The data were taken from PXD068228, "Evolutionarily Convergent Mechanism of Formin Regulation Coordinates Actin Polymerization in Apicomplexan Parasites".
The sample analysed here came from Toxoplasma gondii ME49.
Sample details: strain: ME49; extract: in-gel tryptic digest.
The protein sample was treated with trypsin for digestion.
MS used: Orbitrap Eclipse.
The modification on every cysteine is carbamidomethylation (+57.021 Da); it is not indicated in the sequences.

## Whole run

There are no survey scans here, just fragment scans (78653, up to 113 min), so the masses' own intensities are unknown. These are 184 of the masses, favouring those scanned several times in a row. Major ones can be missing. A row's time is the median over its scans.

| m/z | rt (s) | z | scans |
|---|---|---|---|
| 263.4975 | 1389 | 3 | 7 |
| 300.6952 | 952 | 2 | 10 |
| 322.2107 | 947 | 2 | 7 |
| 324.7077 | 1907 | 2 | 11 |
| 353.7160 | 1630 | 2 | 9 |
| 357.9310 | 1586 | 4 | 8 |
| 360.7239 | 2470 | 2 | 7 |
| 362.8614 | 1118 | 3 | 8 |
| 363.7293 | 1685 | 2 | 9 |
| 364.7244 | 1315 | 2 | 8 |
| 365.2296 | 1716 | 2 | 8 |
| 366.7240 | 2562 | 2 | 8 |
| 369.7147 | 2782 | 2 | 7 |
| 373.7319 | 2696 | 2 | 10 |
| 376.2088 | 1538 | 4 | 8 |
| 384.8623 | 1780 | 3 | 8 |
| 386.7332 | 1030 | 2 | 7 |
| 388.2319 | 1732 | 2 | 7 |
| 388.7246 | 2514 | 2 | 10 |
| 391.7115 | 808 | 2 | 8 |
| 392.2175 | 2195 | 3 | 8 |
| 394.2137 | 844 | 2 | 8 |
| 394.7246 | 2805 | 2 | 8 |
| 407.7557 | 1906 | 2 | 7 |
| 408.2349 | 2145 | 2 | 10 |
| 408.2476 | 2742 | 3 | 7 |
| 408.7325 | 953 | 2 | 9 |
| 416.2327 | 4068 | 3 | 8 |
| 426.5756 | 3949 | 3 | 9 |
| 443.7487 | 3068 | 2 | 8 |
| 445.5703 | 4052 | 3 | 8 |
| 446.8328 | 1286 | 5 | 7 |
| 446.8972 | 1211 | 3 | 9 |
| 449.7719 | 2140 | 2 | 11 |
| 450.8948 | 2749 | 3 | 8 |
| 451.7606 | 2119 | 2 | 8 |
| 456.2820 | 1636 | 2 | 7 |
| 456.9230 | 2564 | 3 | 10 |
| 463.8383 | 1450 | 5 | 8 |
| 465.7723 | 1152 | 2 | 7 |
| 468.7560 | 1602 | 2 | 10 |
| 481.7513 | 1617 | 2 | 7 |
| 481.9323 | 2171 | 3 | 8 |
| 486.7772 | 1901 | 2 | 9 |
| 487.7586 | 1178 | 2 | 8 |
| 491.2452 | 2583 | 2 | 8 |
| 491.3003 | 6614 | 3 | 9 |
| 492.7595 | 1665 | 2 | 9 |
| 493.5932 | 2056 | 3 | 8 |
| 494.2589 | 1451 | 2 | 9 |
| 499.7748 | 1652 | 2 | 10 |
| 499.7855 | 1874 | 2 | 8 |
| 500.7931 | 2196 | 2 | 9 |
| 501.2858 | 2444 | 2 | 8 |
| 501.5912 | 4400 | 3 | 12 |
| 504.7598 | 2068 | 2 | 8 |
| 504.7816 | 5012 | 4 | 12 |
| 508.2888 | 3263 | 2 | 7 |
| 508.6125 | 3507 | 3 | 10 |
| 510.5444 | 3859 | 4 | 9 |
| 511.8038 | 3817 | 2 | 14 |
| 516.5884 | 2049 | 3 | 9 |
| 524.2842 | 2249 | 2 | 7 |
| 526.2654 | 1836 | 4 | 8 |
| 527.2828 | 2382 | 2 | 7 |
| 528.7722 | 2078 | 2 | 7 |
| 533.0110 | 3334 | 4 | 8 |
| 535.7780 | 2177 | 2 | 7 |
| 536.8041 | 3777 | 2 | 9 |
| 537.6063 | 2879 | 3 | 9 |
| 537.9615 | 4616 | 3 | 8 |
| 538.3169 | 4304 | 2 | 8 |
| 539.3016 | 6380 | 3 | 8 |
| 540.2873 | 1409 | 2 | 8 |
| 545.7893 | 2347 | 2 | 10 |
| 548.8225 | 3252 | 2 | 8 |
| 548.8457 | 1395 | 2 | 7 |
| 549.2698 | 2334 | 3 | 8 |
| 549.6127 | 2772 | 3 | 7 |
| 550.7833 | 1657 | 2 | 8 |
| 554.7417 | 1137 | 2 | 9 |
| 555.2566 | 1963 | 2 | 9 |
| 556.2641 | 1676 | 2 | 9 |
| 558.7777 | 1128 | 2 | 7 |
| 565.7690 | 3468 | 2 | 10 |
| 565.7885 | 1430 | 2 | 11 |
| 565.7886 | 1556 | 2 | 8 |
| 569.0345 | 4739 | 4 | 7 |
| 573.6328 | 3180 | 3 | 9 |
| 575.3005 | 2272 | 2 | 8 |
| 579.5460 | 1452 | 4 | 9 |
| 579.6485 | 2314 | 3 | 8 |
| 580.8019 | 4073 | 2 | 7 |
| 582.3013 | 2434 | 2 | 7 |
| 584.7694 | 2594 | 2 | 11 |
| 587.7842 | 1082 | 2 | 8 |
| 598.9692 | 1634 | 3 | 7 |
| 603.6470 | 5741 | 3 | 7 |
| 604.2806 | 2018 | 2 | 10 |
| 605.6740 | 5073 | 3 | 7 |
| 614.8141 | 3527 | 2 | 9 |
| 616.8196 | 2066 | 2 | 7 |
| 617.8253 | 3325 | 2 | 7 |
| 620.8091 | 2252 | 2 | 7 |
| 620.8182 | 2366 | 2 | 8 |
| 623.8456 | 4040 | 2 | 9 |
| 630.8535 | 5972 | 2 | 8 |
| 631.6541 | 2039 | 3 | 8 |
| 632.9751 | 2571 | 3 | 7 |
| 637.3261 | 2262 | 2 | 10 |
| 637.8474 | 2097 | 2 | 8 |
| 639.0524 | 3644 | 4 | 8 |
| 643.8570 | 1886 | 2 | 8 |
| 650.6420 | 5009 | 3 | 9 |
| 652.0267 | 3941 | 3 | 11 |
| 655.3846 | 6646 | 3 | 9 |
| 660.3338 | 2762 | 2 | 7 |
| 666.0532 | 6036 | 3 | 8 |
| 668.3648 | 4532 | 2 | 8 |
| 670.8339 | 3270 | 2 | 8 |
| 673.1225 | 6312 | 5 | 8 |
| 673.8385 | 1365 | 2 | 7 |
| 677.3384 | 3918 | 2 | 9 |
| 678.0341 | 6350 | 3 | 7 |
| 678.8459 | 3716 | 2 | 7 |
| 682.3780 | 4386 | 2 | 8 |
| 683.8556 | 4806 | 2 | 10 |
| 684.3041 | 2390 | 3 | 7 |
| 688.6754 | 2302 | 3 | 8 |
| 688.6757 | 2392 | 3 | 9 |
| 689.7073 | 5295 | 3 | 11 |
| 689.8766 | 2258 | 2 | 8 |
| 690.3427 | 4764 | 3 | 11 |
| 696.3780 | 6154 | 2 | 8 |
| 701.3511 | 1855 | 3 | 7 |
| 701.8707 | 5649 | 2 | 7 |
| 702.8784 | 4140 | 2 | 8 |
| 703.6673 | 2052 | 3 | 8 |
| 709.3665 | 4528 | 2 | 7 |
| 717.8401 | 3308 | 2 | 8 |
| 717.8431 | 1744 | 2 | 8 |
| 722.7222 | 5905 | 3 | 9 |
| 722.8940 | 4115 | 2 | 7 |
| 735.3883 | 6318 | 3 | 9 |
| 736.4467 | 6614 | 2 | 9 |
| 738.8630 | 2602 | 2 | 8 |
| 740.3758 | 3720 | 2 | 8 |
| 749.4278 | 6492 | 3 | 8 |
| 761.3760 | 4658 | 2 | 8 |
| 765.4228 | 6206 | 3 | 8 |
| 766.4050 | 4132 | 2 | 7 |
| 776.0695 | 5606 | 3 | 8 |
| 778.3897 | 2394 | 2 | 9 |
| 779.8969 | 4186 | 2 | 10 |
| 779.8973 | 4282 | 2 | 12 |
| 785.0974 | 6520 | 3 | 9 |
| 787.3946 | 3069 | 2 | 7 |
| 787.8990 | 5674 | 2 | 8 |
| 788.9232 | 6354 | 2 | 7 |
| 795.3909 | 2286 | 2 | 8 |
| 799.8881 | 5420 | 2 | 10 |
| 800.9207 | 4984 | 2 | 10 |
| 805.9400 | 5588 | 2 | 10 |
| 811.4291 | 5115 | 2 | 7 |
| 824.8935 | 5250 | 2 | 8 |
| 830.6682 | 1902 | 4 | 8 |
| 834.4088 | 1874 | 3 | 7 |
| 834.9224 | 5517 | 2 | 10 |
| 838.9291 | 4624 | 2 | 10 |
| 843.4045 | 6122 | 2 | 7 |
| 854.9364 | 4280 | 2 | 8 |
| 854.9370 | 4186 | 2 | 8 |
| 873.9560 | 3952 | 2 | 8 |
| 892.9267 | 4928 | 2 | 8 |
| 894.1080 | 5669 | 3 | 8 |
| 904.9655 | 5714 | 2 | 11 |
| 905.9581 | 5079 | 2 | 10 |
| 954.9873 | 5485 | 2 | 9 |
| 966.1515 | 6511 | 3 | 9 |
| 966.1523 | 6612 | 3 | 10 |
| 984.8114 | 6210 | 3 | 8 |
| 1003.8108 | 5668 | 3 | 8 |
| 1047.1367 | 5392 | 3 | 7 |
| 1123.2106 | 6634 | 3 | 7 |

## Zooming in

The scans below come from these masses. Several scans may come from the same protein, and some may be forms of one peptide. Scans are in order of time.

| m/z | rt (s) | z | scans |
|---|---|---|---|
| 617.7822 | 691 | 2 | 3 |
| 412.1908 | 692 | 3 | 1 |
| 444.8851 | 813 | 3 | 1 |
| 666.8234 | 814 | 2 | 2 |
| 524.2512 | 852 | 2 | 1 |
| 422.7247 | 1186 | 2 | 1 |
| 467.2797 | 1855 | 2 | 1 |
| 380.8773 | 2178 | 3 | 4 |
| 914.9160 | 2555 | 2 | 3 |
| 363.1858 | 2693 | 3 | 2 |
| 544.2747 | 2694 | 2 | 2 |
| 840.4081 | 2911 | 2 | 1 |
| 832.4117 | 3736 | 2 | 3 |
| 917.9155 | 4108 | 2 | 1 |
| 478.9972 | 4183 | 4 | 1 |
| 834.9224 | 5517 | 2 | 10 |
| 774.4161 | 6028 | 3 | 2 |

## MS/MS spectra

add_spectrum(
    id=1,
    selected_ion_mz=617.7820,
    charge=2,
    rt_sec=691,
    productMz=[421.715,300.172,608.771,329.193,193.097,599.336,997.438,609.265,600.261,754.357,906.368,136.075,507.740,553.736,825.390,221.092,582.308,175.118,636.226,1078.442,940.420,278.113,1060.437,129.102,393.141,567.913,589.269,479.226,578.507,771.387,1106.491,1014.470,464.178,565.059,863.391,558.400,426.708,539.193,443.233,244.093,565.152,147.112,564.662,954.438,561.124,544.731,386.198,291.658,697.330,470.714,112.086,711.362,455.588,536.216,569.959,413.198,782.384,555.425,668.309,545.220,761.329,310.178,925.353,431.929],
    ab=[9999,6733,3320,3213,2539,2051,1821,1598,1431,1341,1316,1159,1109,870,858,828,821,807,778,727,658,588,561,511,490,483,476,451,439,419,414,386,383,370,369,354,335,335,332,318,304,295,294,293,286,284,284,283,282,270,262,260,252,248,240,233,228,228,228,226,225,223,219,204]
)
Peptide matches:
1) GYGDAGDNRPGR (prob. 99%)
Protein: C2H2-type domain-containing protein (TGME49_293630, A0A125YPX6)
Fragment ions: y1 = 175.118, y3 = 329.193, y5 = 599.336, y7 = 771.387, y7^2+ = 386.198, y8^2+ = 421.715, y9^2+ = 479.226, y10 = 1014.470, y10^2+ = 507.740, y11^2+ = 589.269, b2 = 221.092, b3 = 278.113, b4 = 393.141, b5 = 464.178, b7 = 636.226, b9 = 906.368, b11 = 1060.437, y5-17 = 582.308, y6-17 = 697.330, y7-17 = 754.357, y8-17 = 825.390, y8-17^2+ = 413.198, y9-17 = 940.420, y9-17^2+ = 470.714, y10-17 = 997.438, a2 = 193.097, precursor-18^2+ = 608.771, precursor-17^2+ = 609.265, internal GDA = 244.093, imm. R-17 = 112.086, imm. Y = 136.075

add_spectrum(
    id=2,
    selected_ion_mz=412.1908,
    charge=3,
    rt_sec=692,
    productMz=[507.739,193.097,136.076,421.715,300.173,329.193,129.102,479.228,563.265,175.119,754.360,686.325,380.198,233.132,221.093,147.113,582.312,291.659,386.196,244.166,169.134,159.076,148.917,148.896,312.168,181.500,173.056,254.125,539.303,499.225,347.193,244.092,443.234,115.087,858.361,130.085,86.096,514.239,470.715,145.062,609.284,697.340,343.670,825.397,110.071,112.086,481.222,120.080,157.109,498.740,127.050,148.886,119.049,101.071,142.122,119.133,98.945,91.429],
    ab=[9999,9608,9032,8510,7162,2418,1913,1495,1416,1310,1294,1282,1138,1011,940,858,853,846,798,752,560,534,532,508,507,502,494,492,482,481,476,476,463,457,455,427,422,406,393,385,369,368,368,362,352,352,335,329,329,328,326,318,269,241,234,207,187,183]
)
Same neutral mass as scan 1, in a different charge state and at about the same time. Shared peaks include scan 1's b2, y1, y3, y7^2+, y8^2+, y9^2+ and y10^2+.
Peptide matches:
1) GYGDAGDNRPGR (prob. 99%)
Protein: C2H2-type domain-containing protein (TGME49_293630, A0A125YPX6)
Fragment ions: y1 = 175.119, y3 = 329.193, y5^2+ = 300.173, y7^2+ = 386.196, y8^2+ = 421.715, y9^2+ = 479.228, y10^2+ = 507.739, b2 = 221.093, y1-18 = 157.109, y3-17 = 312.168, y5-17 = 582.312, y5-17^2+ = 291.659, y6-17 = 697.340, y7-17 = 754.360, y8-17 = 825.397, y9-17^2+ = 470.715, y10-17^2+ = 499.225, a2 = 193.097, internal GD-28 = 145.062, internal GD = 173.056, internal GDA = 244.092, imm. R-17 = 112.086, imm. Y = 136.076

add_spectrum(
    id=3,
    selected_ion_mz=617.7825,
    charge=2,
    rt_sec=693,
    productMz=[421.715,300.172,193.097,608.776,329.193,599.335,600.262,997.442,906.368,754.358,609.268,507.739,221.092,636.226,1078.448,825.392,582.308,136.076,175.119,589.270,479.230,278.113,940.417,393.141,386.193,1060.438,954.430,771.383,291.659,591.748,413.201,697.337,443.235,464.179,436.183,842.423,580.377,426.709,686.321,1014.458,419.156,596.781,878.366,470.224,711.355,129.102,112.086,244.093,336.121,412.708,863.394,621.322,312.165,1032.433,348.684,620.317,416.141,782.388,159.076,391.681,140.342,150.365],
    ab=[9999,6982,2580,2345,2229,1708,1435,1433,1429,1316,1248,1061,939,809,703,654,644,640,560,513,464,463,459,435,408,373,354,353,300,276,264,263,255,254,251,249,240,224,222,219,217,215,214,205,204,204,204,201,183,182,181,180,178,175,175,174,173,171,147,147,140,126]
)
Same neutral mass as scan 2, in a different charge state and at about the same time. Recurring here: scan 2's b2, y1, y3, y7^2+, y8^2+, y9^2+ and y10^2+.
Peptide matches:
1) GYGDAGDNRPGR (prob. 99%)
Protein: C2H2-type domain-containing protein (TGME49_293630, A0A125YPX6)
Fragment ions: y1 = 175.119, y3 = 329.193, y5 = 599.335, y7 = 771.383, y7^2+ = 386.193, y8 = 842.423, y8^2+ = 421.715, y9^2+ = 479.230, y10^2+ = 507.739, y11^2+ = 589.270, b2 = 221.092, b3 = 278.113, b4 = 393.141, b5 = 464.179, b7 = 636.226, b9 = 906.368, b11 = 1060.438, y3-17 = 312.165, y5-17 = 582.308, y6-17 = 697.337, y6-18^2+ = 348.684, y7-17 = 754.358, y8-17 = 825.392, y8-18^2+ = 412.708, y8-17^2+ = 413.201, y9-17 = 940.417, y9-18^2+ = 470.224, y10-17 = 997.442, a2 = 193.097, a5 = 436.183, precursor-18^2+ = 608.776, precursor-17^2+ = 609.268, internal GDA = 244.093, internal YGD = 336.121, imm. R-17 = 112.086, imm. Y = 136.076

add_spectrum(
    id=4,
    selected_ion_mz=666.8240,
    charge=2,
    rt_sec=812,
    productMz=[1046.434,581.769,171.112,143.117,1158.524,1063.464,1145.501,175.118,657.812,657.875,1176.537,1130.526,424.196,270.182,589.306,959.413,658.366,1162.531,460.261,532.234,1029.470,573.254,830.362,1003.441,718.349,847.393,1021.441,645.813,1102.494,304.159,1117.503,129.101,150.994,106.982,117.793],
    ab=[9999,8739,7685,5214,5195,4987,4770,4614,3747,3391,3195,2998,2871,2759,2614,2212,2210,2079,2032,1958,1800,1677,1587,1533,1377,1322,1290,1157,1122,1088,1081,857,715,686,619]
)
Peptide matches:
1) AVVSEEEERER (prob. 99%)
Protein: C2H2-type domain-containing protein (TGME49_293630, A0A125YPX6)
Fragment ions: y1 = 175.118, y2 = 304.159, y3 = 460.261, y4 = 589.306, y5 = 718.349, y6 = 847.393, y6^2+ = 424.196, y8 = 1063.464, y8^2+ = 532.234, y9 = 1162.531, y9^2+ = 581.769, b2 = 171.112, b3 = 270.182, b9 = 1029.470, b10 = 1158.524, y6-17 = 830.362, y7-17 = 959.413, y8-17 = 1046.434, y9-17 = 1145.501, y9-17^2+ = 573.254, a2 = 143.117, a10 = 1130.526, precursor-18^2+ = 657.812

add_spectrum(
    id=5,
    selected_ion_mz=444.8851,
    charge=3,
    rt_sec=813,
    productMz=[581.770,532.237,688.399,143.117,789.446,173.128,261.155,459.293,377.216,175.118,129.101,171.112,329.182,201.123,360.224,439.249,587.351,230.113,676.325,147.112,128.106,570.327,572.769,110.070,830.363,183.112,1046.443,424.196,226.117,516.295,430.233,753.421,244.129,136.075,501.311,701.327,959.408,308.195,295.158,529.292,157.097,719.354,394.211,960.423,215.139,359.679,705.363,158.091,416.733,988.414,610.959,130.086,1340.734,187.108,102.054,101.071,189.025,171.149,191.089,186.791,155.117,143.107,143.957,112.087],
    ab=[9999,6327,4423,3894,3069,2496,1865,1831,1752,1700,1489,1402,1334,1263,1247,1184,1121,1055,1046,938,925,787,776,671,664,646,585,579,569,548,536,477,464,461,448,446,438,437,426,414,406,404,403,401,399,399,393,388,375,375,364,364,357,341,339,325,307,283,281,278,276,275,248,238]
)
The same neutral mass as scan 4, at another charge and at about the same time. Shared peaks include scan 4's b2, y1, y6^2+, y8^2+ and y9^2+.
Peptide matches:
1) AVVSEEEERER (prob. 99%)
Protein: C2H2-type domain-containing protein (TGME49_293630, A0A125YPX6)
Fragment ions: y1 = 175.118, y4^2+ = 295.158, y5^2+ = 359.679, y6^2+ = 424.196, y8^2+ = 532.237, y9^2+ = 581.770, b2 = 171.112, y1-17 = 158.091, y5-17 = 701.327, y6-17 = 830.363, y7-17 = 959.408, y8-17 = 1046.443, y9-18^2+ = 572.769, a2 = 143.117, internal VS = 187.108, imm. E = 102.054, imm. R-17 = 112.087
Probable co-eluting peptide: VTTQVVNK (2+, m/z 444.76): y1 = 147.112, b2 = 201.123, y2 = 261.155, y3 = 360.224, b4 = 430.233, y4 = 459.293, y5 = 587.351, y6 = 688.399, y7 = 789.446

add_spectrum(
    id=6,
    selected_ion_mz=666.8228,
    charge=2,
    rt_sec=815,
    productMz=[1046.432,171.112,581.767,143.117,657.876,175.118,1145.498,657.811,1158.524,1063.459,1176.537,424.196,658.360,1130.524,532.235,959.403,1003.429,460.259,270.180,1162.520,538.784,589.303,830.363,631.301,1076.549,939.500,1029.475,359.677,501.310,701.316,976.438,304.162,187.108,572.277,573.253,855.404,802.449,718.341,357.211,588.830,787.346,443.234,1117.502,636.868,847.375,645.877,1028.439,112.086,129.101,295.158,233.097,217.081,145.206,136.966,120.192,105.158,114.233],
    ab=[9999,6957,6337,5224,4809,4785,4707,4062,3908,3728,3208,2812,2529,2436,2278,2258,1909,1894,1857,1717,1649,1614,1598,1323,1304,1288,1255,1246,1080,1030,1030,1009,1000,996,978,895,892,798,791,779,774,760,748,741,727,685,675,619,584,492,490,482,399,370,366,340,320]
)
The same precursor as scan 4 and at about the same time. The peaks in common include scan 4's y3, y4, y5, y6^2+, y8, y8^2+, y9 and y9^2+.
Peptide matches:
1) AVVSEEEERER (prob. 99%)
Protein: C2H2-type domain-containing protein (TGME49_293630, A0A125YPX6)
Fragment ions: y1 = 175.118, y2 = 304.162, y3 = 460.259, y4 = 589.303, y5 = 718.341, y5^2+ = 359.677, y6^2+ = 424.196, y7 = 976.438, y8 = 1063.459, y8^2+ = 532.235, y9 = 1162.520, y9^2+ = 581.767, y10^2+ = 631.301, b2 = 171.112, b3 = 270.180, b4 = 357.211, b9 = 1029.475, b10 = 1158.524, y3-17 = 443.234, y4-17 = 572.277, y5-17 = 701.316, y6-17 = 830.363, y7-17 = 959.403, y8-17 = 1046.432, y9-17 = 1145.498, y9-17^2+ = 573.253, a2 = 143.117, a10 = 1130.524, precursor-18^2+ = 657.811, internal VS = 187.108, internal SE = 217.081, imm. R-17 = 112.086

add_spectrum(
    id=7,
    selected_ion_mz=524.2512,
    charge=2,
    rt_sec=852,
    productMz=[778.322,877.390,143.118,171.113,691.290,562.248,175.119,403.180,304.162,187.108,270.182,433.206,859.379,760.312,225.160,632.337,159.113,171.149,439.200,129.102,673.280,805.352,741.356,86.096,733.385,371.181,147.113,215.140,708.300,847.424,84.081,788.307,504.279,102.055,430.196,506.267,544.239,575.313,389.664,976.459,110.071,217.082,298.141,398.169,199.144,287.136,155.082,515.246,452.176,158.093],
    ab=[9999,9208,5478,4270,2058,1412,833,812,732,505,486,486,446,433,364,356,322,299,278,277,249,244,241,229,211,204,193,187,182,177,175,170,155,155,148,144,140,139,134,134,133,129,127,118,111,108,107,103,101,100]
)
Compared with scan 6, the neutral mass is about 285.14 Da lighter. The peaks in common include scan 6's b2, b3, y1 and y2. Shifted by that mass, divided by the ion's charge: that scan's y5 to 433.206 (y3 here), y7 to 691.290 (y5 here), y8 to 778.322 (y6 here), y8^2+ to 389.664 (y6^2+ here), y9 to 877.390 (y7 here).
Peptide matches:
1) AVVSEEEER (prob. 99%)
Protein: C2H2-type domain-containing protein (TGME49_293630, A0A125YPX6)
Fragment ions: y1 = 175.119, y2 = 304.162, y3 = 433.206, y4 = 562.248, y5 = 691.290, y6 = 778.322, y6^2+ = 389.664, y7 = 877.390, y7^2+ = 439.200, y8 = 976.459, b2 = 171.113, b3 = 270.182, y1-17 = 158.093, y2-17 = 287.136, y4-18 = 544.239, y5-18 = 673.280, y6-18 = 760.312, y7-18 = 859.379, y7-18^2+ = 430.196, a2 = 143.118, precursor-18^2+ = 515.246, internal VS-28 = 159.113, internal VV-28 = 171.149, internal VS = 187.108, internal VV = 199.144, internal SE = 217.082, imm. E = 102.055

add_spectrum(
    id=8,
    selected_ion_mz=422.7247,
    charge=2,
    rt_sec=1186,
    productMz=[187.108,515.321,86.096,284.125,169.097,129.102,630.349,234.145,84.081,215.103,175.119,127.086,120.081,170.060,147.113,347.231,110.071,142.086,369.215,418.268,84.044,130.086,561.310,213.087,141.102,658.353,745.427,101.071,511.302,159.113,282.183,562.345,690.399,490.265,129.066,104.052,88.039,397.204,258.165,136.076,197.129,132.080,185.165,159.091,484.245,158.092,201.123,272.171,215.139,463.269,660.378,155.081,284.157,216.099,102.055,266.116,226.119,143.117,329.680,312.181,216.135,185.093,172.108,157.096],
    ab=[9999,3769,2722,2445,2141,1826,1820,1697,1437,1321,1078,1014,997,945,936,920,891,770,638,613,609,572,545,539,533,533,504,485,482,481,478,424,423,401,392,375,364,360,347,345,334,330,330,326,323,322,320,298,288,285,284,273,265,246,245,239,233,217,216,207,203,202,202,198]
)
Peptide matches:
1) DVDPAISK (prob. 99%)
Protein: C2H2-type domain-containing protein (TGME49_293630, A0A125YPX6)
Fragment ions: y1 = 147.113, y2 = 234.145, y3 = 347.231, y4 = 418.268, y5 = 515.321, y5^2+ = 258.165, y6 = 630.349, b2 = 215.103, y1-18 = 129.102, y1-17 = 130.086, y2-18 = 216.135, y4-17^2+ = 201.123, a1 = 88.039, a2 = 187.108, internal PA-28 = 141.102, internal PA = 169.097, internal DP-28 = 185.093, internal DP = 213.087, internal PAI = 282.183, internal DPA = 284.125, internal PAIS = 369.215, imm. K-17 = 84.081, imm. L/I = 86.096

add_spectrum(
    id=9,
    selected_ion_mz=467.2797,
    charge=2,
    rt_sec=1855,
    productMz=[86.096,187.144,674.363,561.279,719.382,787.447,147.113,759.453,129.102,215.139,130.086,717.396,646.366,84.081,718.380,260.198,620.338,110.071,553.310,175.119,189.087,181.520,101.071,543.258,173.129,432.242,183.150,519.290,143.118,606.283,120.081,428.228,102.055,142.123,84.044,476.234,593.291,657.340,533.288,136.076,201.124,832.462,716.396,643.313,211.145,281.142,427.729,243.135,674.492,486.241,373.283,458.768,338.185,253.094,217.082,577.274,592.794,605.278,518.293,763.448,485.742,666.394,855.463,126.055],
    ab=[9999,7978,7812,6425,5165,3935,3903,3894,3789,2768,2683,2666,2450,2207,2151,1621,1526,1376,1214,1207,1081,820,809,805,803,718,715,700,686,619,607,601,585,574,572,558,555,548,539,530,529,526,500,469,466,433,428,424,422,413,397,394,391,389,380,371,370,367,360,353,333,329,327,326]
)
Peptide matches:
1) RQFELLK (prob. 45%)
2) anything else (prob. 55%)
Protein: C2H2-type domain-containing protein (TGME49_293630, A0A125YPX6), if the peptide is right
Fragment ions: y1 = 147.113, y2 = 260.198, y3 = 373.283, b4 = 561.279, b4^2+ = 281.142, b5 = 674.363, b6 = 787.447, y1-18 = 129.102, y1-17 = 130.086, b5-17 = 657.340, a4 = 533.288, a5 = 646.366, a6 = 759.453, precursor-17^2+ = 458.768, internal EL-28 = 215.139, internal EL = 243.135, imm. E-18 = 84.044, imm. K-17 = 84.081, imm. L/I = 86.096, imm. Q = 101.071, imm. E = 102.055, imm. F = 120.081

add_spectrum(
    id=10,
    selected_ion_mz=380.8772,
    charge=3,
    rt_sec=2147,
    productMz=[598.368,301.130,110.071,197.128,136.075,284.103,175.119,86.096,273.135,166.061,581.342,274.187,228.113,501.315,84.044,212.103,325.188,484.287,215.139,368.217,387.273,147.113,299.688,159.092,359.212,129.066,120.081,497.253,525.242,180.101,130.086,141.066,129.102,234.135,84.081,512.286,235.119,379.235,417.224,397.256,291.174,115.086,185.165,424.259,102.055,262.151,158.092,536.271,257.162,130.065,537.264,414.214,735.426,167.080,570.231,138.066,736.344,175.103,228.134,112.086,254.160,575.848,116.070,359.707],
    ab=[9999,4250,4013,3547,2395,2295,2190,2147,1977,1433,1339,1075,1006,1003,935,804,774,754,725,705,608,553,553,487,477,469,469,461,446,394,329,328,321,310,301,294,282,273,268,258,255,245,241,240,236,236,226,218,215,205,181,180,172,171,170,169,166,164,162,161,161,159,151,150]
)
Peptide matches:
1) ELYHPNLVR (prob. 99%)
Protein: C2H2-type domain-containing protein (TGME49_293630, A0A125YPX6)
Fragment ions: y1 = 175.119, y2 = 274.187, y3 = 387.273, y4 = 501.315, y5 = 598.368, y5^2+ = 299.688, y6 = 735.426, y6^2+ = 368.217, y1-17 = 158.092, y2-17 = 257.162, y4-17 = 484.287, y5-17 = 581.342, y5-17^2+ = 291.174, y6-17^2+ = 359.707, b4-18 = 525.242, b6-18 = 736.344, a1 = 102.055, a2 = 215.139, internal PN = 212.103, internal NL = 228.134, internal HP = 235.119, internal YH-28 = 273.135, internal YH = 301.130, internal PNL = 325.188, internal LYH = 414.214, internal PNLV = 424.259, imm. E-18 = 84.044, imm. L/I = 86.096, imm. H = 110.071, imm. R-17 = 112.086, imm. Y = 136.075

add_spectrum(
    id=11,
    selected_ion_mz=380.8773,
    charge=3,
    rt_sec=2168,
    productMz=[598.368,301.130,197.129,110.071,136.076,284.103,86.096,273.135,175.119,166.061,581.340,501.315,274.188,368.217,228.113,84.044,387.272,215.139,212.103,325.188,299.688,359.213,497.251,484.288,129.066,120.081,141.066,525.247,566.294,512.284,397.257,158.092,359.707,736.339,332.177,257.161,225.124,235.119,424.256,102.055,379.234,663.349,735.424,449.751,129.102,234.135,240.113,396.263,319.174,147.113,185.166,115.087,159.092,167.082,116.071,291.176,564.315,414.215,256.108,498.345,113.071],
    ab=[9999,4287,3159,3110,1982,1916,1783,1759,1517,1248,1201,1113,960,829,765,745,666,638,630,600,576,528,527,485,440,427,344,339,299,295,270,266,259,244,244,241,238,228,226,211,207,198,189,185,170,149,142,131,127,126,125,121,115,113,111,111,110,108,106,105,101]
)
Same precursor as scan 10 and at about the same time. The peaks in common include scan 10's y1, y2, y3, y4, y5, y5^2+, y6 and y6^2+.
Peptide matches:
1) ELYHPNLVR (prob. 99%)
Protein: C2H2-type domain-containing protein (TGME49_293630, A0A125YPX6)
Fragment ions: y1 = 175.119, y2 = 274.188, y3 = 387.272, y4 = 501.315, y5 = 598.368, y5^2+ = 299.688, y6 = 735.424, y6^2+ = 368.217, y7^2+ = 449.751, y1-17 = 158.092, y2-17 = 257.161, y4-17 = 484.288, y5-17 = 581.340, y5-17^2+ = 291.176, y6-17^2+ = 359.707, b2-18 = 225.124, b4-18 = 525.247, b6-18 = 736.339, a1 = 102.055, a2 = 215.139, internal PN = 212.103, internal HP = 235.119, internal YH-28 = 273.135, internal YH = 301.130, internal PNL = 325.188, internal LYH = 414.215, internal PNLV = 424.256, imm. E-18 = 84.044, imm. L/I = 86.096, imm. H = 110.071, imm. Y = 136.076

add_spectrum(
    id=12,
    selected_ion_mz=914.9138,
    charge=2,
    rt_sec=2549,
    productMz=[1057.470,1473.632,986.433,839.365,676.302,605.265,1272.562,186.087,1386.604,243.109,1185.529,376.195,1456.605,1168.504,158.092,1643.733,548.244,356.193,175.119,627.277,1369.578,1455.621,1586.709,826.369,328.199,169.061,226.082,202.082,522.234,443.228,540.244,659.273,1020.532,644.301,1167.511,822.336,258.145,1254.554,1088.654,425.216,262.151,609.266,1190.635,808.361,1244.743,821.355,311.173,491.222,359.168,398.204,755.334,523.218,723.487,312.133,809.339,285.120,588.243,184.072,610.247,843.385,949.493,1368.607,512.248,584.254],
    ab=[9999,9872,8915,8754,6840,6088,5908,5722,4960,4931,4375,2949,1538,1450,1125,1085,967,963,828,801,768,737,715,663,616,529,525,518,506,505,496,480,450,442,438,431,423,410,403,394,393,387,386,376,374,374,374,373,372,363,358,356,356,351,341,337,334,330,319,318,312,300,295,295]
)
Peptide matches:
1) NAGLSNSQAFYAGGDNSR (prob. 99%)
Protein: C2H2-type domain-containing protein (TGME49_293630, A0A125YPX6)
Fragment ions: y1 = 175.119, y2 = 262.151, y3 = 376.195, y4 = 491.222, y5 = 548.244, y6 = 605.265, y7 = 676.302, y8 = 839.365, y9 = 986.433, y10 = 1057.470, y11 = 1185.529, y12 = 1272.562, y13 = 1386.604, y14 = 1473.632, y15 = 1586.709, y16 = 1643.733, b2 = 186.087, b3 = 243.109, b4 = 356.193, b5 = 443.228, b7 = 644.301, y3-17 = 359.168, y6-17 = 588.243, y7-17 = 659.273, y8-18 = 821.355, y8-17 = 822.336, y11-18 = 1167.511, y11-17 = 1168.504, y12-18 = 1254.554, y13-17 = 1369.578, y14-18 = 1455.621, y14-17 = 1456.605, b2-17 = 169.061, b3-17 = 226.082, b5-18 = 425.216, b6-17 = 540.244, b7-17 = 627.277, b8-17 = 755.334, b9-17 = 826.369, a2 = 158.092, a4 = 328.199, internal SN-18 = 184.072, internal SN = 202.082, internal GLS = 258.145

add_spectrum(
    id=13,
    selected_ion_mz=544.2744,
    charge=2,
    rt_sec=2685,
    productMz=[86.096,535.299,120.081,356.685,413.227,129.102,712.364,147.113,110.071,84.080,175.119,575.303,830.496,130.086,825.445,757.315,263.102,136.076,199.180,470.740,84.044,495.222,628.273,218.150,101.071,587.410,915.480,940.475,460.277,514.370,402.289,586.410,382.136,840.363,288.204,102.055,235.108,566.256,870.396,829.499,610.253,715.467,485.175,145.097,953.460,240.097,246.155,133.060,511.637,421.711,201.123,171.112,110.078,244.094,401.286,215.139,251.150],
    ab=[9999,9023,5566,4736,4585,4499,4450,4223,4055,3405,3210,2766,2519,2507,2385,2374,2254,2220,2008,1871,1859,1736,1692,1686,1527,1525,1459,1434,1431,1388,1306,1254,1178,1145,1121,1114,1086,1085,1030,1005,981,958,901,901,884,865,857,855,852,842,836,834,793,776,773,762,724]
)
Peptide matches:
1) FDIHDELAK (prob. 99%)
Protein: C2H2-type domain-containing protein (TGME49_293630, A0A125YPX6)
Fragment ions: y1 = 147.113, y2 = 218.150, y4 = 460.277, y5 = 575.303, y6 = 712.364, y6^2+ = 356.685, y7 = 825.445, y7^2+ = 413.227, y8 = 940.475, y8^2+ = 470.740, b2 = 263.102, b5 = 628.273, b6 = 757.315, b7 = 870.396, y1-18 = 129.102, y1-17 = 130.086, y2-17 = 201.123, a2 = 235.108, internal IH = 251.150, internal HDE = 382.136, internal IHDE = 495.222, imm. E-18 = 84.044, imm. K-17 = 84.080, imm. L/I = 86.096, imm. E = 102.055, imm. H = 110.071, imm. F = 120.081

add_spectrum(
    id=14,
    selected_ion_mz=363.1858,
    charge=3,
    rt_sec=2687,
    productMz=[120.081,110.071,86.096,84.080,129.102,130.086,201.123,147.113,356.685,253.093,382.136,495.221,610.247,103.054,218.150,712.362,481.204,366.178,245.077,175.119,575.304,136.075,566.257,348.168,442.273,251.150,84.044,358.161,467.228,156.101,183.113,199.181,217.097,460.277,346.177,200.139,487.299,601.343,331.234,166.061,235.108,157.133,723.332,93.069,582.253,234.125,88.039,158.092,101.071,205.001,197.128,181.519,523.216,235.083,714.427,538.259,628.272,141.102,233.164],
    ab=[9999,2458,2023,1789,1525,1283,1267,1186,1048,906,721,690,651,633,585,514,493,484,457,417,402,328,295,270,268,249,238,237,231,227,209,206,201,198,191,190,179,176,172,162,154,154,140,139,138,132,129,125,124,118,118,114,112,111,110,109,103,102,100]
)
The same neutral mass as scan 13, at another charge and at about the same time. Shared peaks include that scan's b5, y1, y2, y4, y5, y6 and y6^2+.
Peptide matches:
1) FDIHDELAK (prob. 99%)
Protein: C2H2-type domain-containing protein (TGME49_293630, A0A125YPX6)
Fragment ions: y1 = 147.113, y2 = 218.150, y3 = 331.234, y4 = 460.277, y5 = 575.304, y6 = 712.362, y6^2+ = 356.685, b5 = 628.272, y1-18 = 129.102, y1-17 = 130.086, y2-18 = 200.139, y2-17 = 201.123, y6-17^2+ = 348.168, a2 = 235.108, internal DE = 245.077, internal IH = 251.150, internal HD = 253.093, internal DEL = 358.161, internal DIH = 366.178, internal HDE = 382.136, internal DIHD = 481.204, internal IHDE = 495.221, imm. E-18 = 84.044, imm. K-17 = 84.080, imm. L/I = 86.096, imm. D = 88.039, imm. H = 110.071, imm. F = 120.081

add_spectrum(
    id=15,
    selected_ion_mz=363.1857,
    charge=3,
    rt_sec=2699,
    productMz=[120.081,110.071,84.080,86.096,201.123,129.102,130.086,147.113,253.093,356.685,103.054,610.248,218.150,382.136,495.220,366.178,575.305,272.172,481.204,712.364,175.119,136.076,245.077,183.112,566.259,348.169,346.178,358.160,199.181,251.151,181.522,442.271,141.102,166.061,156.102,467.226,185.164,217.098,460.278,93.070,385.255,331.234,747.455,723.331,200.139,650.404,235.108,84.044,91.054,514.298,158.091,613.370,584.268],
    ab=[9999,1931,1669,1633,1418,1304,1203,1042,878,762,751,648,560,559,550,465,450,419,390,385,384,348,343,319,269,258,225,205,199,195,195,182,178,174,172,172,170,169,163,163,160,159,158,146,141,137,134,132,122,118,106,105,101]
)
The same precursor as scan 14 and at about the same time. The peaks in common include that scan's y1, y2, y3, y4, y5, y6 and y6^2+.
Peptide matches:
1) FDIHDELAK (prob. 99%)
Protein: C2H2-type domain-containing protein (TGME49_293630, A0A125YPX6)
Fragment ions: y1 = 147.113, y2 = 218.150, y3 = 331.234, y4 = 460.278, y5 = 575.305, y6 = 712.364, y6^2+ = 356.685, y1-18 = 129.102, y1-17 = 130.086, y2-18 = 200.139, y2-17 = 201.123, y4-18 = 442.271, y6-17^2+ = 348.169, a2 = 235.108, internal DE = 245.077, internal IH = 251.151, internal HD = 253.093, internal DEL = 358.160, internal DIH = 366.178, internal HDE = 382.136, internal DIHD = 481.204, internal IHDE = 495.220, imm. E-18 = 84.044, imm. K-17 = 84.080, imm. L/I = 86.096, imm. H = 110.071, imm. F = 120.081

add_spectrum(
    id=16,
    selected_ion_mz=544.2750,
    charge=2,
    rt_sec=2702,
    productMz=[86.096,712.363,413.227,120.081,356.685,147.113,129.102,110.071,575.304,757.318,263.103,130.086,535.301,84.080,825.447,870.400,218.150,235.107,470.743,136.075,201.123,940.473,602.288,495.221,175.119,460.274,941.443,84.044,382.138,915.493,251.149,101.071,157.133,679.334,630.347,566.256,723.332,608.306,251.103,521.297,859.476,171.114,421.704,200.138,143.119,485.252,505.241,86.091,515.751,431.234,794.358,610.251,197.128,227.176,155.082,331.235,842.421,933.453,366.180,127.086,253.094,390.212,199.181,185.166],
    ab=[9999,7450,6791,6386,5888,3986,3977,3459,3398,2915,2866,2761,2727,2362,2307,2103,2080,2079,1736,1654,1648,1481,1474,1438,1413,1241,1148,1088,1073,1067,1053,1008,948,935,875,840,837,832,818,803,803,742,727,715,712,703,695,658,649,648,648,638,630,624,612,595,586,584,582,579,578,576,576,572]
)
The same neutral mass as scan 14, in a different charge state and at about the same time. Shared peaks include scan 14's y1, y2, y3, y4, y5, y6 and y6^2+.
Peptide matches:
1) FDIHDELAK (prob. 99%)
Protein: C2H2-type domain-containing protein (TGME49_293630, A0A125YPX6)
Fragment ions: y1 = 147.113, y2 = 218.150, y3 = 331.235, y4 = 460.274, y5 = 575.304, y6 = 712.363, y6^2+ = 356.685, y7 = 825.447, y7^2+ = 413.227, y8 = 940.473, y8^2+ = 470.743, b2 = 263.103, b6 = 757.318, b7 = 870.400, b8 = 941.443, y1-18 = 129.102, y1-17 = 130.086, y2-18 = 200.138, y2-17 = 201.123, a2 = 235.107, internal IH = 251.149, internal HD = 253.094, internal DIH = 366.180, internal HDE = 382.138, internal IHDE = 495.221, imm. E-18 = 84.044, imm. K-17 = 84.080, imm. L/I = 86.096, imm. H = 110.071, imm. F = 120.081

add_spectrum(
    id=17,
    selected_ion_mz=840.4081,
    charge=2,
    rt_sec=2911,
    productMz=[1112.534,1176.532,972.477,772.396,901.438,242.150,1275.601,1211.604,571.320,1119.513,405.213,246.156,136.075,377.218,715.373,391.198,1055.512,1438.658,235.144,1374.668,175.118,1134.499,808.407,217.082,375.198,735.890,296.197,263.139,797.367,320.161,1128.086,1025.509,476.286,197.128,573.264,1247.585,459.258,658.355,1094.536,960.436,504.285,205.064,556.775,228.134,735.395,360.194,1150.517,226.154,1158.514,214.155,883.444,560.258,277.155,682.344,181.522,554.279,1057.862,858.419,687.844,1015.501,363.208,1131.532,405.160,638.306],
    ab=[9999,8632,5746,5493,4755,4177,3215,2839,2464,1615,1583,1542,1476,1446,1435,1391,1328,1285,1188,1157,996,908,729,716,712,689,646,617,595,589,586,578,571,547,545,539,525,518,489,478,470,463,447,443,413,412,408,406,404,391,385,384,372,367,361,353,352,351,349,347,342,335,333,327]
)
Peptide matches:
1) GAIYVGM(+15.99)AEGGSPVEAR (prob. 99%)
Protein: C2H2-type domain-containing protein (TGME49_293630, A0A125YPX6)
Fragment ions: y1 = 175.118, y2 = 246.156, y3 = 375.198, y5 = 571.320, y6 = 658.355, y7 = 715.373, y8 = 772.396, y9 = 901.438, y10 = 972.477, y11 = 1119.513, y11^2+ = 560.258, y12 = 1176.532, y13 = 1275.601, y13^2+ = 638.306, y14 = 1438.658, b3 = 242.150, b4 = 405.213, b5 = 504.285, y11-64 = 1055.512, y12-64 = 1112.534, y12-18 = 1158.514, y13-64 = 1211.604, y14-64 = 1374.668, a3 = 214.155, a4 = 377.218, a5 = 476.286, precursor-64^2+ = 808.407, internal PV = 197.128, internal GM(+15.99) = 205.064, internal YV-28 = 235.144, internal YV = 263.139, internal IY = 277.155, internal YVG = 320.161, imm. Y = 136.075

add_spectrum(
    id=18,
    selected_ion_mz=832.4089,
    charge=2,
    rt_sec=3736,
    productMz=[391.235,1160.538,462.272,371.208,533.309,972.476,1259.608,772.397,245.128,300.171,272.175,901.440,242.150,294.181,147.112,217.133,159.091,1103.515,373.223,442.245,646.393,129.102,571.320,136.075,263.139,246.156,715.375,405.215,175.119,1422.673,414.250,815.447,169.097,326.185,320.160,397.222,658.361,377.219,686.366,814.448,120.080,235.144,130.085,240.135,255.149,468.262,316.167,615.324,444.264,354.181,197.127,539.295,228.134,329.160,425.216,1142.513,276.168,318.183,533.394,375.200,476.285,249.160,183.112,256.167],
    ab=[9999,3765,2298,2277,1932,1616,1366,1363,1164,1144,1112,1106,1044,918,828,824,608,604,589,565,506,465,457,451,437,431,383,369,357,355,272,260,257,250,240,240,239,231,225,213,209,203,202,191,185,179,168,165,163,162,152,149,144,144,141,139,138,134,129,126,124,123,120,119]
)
Compared with scan 17, this peptide measures about 16.00 Da lighter. Recurring here: scan 17's y2, y3, y5, y6, y7, y8, y9 and y10. Shifted by that mass: scan 17's y11 to 1103.515, y12 to 1160.538, y13 to 1259.608, y14 to 1422.673.
Peptide matches:
1) GAIYVGMAEGGSPVEAR (prob. 99%)
Protein: C2H2-type domain-containing protein (TGME49_293630, A0A125YPX6)
Fragment ions: y1 = 175.119, y2 = 246.156, y3 = 375.200, y5 = 571.320, y6 = 658.361, y7 = 715.375, y8 = 772.397, y9 = 901.440, y10 = 972.476, y11 = 1103.515, y12 = 1160.538, y13 = 1259.608, y14 = 1422.673, b3 = 242.150, b4 = 405.215, a4 = 377.219, internal YVG = 320.160, imm. Y = 136.075

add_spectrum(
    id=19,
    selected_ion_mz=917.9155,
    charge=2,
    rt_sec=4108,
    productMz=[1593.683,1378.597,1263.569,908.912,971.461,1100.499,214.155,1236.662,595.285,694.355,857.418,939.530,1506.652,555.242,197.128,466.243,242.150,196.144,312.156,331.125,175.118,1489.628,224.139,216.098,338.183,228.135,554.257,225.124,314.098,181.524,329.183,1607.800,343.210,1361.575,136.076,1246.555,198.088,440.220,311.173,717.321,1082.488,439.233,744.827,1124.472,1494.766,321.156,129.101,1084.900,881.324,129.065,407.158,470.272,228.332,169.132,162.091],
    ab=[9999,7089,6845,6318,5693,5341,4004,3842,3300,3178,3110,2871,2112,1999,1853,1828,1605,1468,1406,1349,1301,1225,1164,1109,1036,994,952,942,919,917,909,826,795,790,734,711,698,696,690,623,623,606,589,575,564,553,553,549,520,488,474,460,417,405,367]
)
Peptide matches:
1) QLSQDYENYVEQYR (prob. 99%)
Protein: C2H2-type domain-containing protein (TGME49_293630, A0A125YPX6)
Fragment ions: y1 = 175.118, y2 = 338.183, y3 = 466.243, y4 = 595.285, y5 = 694.355, y6 = 857.418, y7 = 971.461, y8 = 1100.499, y9 = 1263.569, y10 = 1378.597, y11 = 1506.652, y12 = 1593.683, b2 = 242.150, b3 = 329.183, y2-17 = 321.156, y8-18 = 1082.488, y10-17 = 1361.575, y11-17 = 1489.628, y11-18^2+ = 744.827, b2-18 = 224.139, b2-17 = 225.124, b3-18 = 311.173, b3-17 = 312.156, b4-18 = 439.233, b4-17 = 440.220, b5-18 = 554.257, b5-17 = 555.242, b6-18 = 717.321, a2 = 214.155, precursor-18^2+ = 908.912, internal SQ-18 = 198.088, internal SQ = 216.098, internal SQD = 331.125, internal QDY = 407.158, imm. Y = 136.076

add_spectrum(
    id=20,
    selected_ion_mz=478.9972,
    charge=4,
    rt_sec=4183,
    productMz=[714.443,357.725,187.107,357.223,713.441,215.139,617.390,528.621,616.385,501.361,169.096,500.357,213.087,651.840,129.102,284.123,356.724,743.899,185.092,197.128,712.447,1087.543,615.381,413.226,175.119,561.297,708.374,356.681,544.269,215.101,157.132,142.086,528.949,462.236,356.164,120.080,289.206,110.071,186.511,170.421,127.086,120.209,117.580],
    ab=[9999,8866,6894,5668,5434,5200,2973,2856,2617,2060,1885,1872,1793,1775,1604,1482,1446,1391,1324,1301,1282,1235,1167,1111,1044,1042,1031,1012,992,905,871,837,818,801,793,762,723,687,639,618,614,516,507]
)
Peptide matches:
1) DVDPAISKFDIHDELAK (prob. 99%)
Protein: C2H2-type domain-containing protein (TGME49_293630, A0A125YPX6)
Fragment ions: y6^2+ = 356.681, y7^2+ = 413.226, y9 = 1087.543, y9^2+ = 544.269, y11^2+ = 651.840, y12^2+ = 708.374, y13^2+ = 743.899, y14^3+ = 528.621, b2 = 215.101, y1-18 = 129.102, y8-17^2+ = 462.236, a2 = 187.107, internal DPA = 284.123, imm. H = 110.071, imm. F = 120.080

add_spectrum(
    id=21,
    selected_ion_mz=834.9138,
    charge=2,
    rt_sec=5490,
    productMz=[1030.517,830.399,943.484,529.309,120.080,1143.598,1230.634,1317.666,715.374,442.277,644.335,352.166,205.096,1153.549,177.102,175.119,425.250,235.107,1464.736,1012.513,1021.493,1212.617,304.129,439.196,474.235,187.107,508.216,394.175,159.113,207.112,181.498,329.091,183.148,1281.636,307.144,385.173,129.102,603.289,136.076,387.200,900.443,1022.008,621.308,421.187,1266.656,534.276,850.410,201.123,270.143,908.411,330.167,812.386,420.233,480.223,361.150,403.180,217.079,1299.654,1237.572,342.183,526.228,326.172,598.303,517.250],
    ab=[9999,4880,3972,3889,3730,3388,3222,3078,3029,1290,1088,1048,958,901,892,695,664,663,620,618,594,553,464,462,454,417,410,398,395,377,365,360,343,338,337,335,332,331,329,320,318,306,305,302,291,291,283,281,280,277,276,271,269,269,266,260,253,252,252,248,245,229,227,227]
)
Peptide matches:
1) GFFSSLSLDADSPGLR (prob. 99%)
Protein: C2H2-type domain-containing protein (TGME49_293630, A0A125YPX6)
Fragment ions: y1 = 175.119, y4 = 442.277, y5 = 529.309, y6 = 644.335, y7 = 715.374, y8 = 830.399, y9 = 943.484, y10 = 1030.517, y11 = 1143.598, y12 = 1230.634, y13 = 1317.666, y14 = 1464.736, b2 = 205.096, b3 = 352.166, b4 = 439.196, b5 = 526.228, y4-17 = 425.250, y8-18 = 812.386, y10-18 = 1012.513, y12-18 = 1212.617, y13-18 = 1299.654, b4-18 = 421.187, b5-18 = 508.216, b6-18 = 621.308, a2 = 177.102, internal SL = 201.123, internal FS-28 = 207.112, internal FS = 235.107, imm. F = 120.080

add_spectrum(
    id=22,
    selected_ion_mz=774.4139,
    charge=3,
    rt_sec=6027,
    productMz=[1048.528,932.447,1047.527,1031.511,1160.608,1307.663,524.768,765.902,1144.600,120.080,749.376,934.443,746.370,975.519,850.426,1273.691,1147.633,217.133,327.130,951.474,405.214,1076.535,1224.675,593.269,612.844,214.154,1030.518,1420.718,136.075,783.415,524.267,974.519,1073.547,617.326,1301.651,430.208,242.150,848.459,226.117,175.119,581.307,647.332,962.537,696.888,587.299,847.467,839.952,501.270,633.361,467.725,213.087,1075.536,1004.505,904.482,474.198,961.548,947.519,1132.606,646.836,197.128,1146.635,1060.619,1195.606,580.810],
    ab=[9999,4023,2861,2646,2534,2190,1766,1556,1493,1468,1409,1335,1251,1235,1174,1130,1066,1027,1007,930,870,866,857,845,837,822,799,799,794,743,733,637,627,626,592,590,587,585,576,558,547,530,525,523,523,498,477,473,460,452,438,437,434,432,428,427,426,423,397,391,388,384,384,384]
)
Peptide matches:
1) TEHPQPPFLLLPTTGCLMIR (prob. 90%)
Protein: C2H2-type domain-containing protein (TGME49_293630, A0A125YPX6)
Fragment ions: y1 = 175.119, y6 = 749.376, y7 = 850.426, y8 = 951.474, y9 = 1048.528, y9^2+ = 524.768, y10^2+ = 581.307, b5 = 593.269, b8 = 934.443, b8^2+ = 467.725, b9 = 1047.527, b9^2+ = 524.267, b10 = 1160.608, b10^2+ = 580.810, b11 = 1273.691, y9-17 = 1031.511, b2-18 = 213.087, internal PQ = 226.117, imm. F = 120.080
Probable co-eluting peptide: QLYLVWEALEER (2+, m/z 774.91): b2 = 242.150, b3 = 405.214, y5 = 617.326, y6 = 746.370, y7 = 932.447, y9 = 1144.600, y10 = 1307.663

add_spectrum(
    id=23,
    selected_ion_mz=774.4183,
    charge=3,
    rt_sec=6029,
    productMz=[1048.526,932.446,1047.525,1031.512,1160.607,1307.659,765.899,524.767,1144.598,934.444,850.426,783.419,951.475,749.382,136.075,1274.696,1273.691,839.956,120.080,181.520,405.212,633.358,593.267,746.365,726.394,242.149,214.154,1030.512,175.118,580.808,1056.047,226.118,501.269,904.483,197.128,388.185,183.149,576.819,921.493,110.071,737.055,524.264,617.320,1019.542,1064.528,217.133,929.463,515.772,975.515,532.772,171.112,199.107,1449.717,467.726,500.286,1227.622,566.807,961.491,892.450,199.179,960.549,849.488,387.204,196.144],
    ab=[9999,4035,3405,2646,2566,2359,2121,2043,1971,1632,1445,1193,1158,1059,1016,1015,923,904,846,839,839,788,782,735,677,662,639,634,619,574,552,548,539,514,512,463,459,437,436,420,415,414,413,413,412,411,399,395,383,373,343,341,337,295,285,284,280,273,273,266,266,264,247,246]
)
The same precursor as scan 22 and at about the same time. Recurring here: scan 22's b10^2+, b11, y1, y6, y7, y8, y9 and y9^2+.
Peptide matches:
1) TEHPQPPFLLLPTTGCLMIR (prob. 90%)
Protein: C2H2-type domain-containing protein (TGME49_293630, A0A125YPX6)
Fragment ions: y1 = 175.118, y6 = 749.382, y7 = 850.426, y8 = 951.475, y9 = 1048.526, y9^2+ = 524.767, y11 = 1274.696, b5 = 593.267, b8 = 934.444, b8^2+ = 467.726, b9 = 1047.525, b9^2+ = 524.264, b10 = 1160.607, b10^2+ = 580.808, b11 = 1273.691, internal PT-28 = 171.112, internal PT = 199.107, internal PQ = 226.118, imm. H = 110.071, imm. F = 120.080

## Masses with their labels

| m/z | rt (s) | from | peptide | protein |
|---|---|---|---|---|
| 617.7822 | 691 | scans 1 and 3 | GYGDAGDNRPGR | C2H2-type domain-containing protein (A0A125YPX6) |
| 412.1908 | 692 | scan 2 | GYGDAGDNRPGR | C2H2-type domain-containing protein (A0A125YPX6) |
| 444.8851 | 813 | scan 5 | AVVSEEEERER | C2H2-type domain-containing protein (A0A125YPX6) |
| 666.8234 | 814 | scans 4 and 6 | AVVSEEEERER | C2H2-type domain-containing protein (A0A125YPX6) |
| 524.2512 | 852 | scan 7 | AVVSEEEER | C2H2-type domain-containing protein (A0A125YPX6) |
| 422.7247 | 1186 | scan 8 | DVDPAISK | C2H2-type domain-containing protein (A0A125YPX6) |
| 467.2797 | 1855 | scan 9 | RQFELLK (only a guess) | C2H2-type domain-containing protein (A0A125YPX6), if the peptide is right |
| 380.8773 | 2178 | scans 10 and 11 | ELYHPNLVR | C2H2-type domain-containing protein (A0A125YPX6) |
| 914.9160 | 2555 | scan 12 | NAGLSNSQAFYAGGDNSR | C2H2-type domain-containing protein (A0A125YPX6) |
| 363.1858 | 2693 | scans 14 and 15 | FDIHDELAK | C2H2-type domain-containing protein (A0A125YPX6) |
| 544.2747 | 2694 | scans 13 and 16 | FDIHDELAK | C2H2-type domain-containing protein (A0A125YPX6) |
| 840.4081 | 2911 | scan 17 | GAIYVGM(+15.99)AEGGSPVEAR | C2H2-type domain-containing protein (A0A125YPX6) |
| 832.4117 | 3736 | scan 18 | GAIYVGMAEGGSPVEAR | C2H2-type domain-containing protein (A0A125YPX6) |
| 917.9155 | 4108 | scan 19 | QLSQDYENYVEQYR | C2H2-type domain-containing protein (A0A125YPX6) |
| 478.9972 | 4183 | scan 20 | DVDPAISKFDIHDELAK | C2H2-type domain-containing protein (A0A125YPX6) |
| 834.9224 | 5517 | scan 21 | GFFSSLSLDADSPGLR | C2H2-type domain-containing protein (A0A125YPX6) |
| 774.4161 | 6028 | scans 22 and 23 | TEHPQPPFLLLPTTGCLMIR | C2H2-type domain-containing protein (A0A125YPX6) |

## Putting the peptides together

- Scans 1, 2, 3, 4, 5, 6, 7, 8, 10, 11, 12, 13, 14, 15, 16, 17, 18, 19, 20, 21, 22 and 23: 12 peptides of C2H2-type domain-containing protein (TGME49_293630, A0A125YPX6). These scans cover residues 45-62, 71-93, 117-130, 149-157, 181-196, 253-289 and 291-307 of its 811 residues. Scan 9 may belong here too.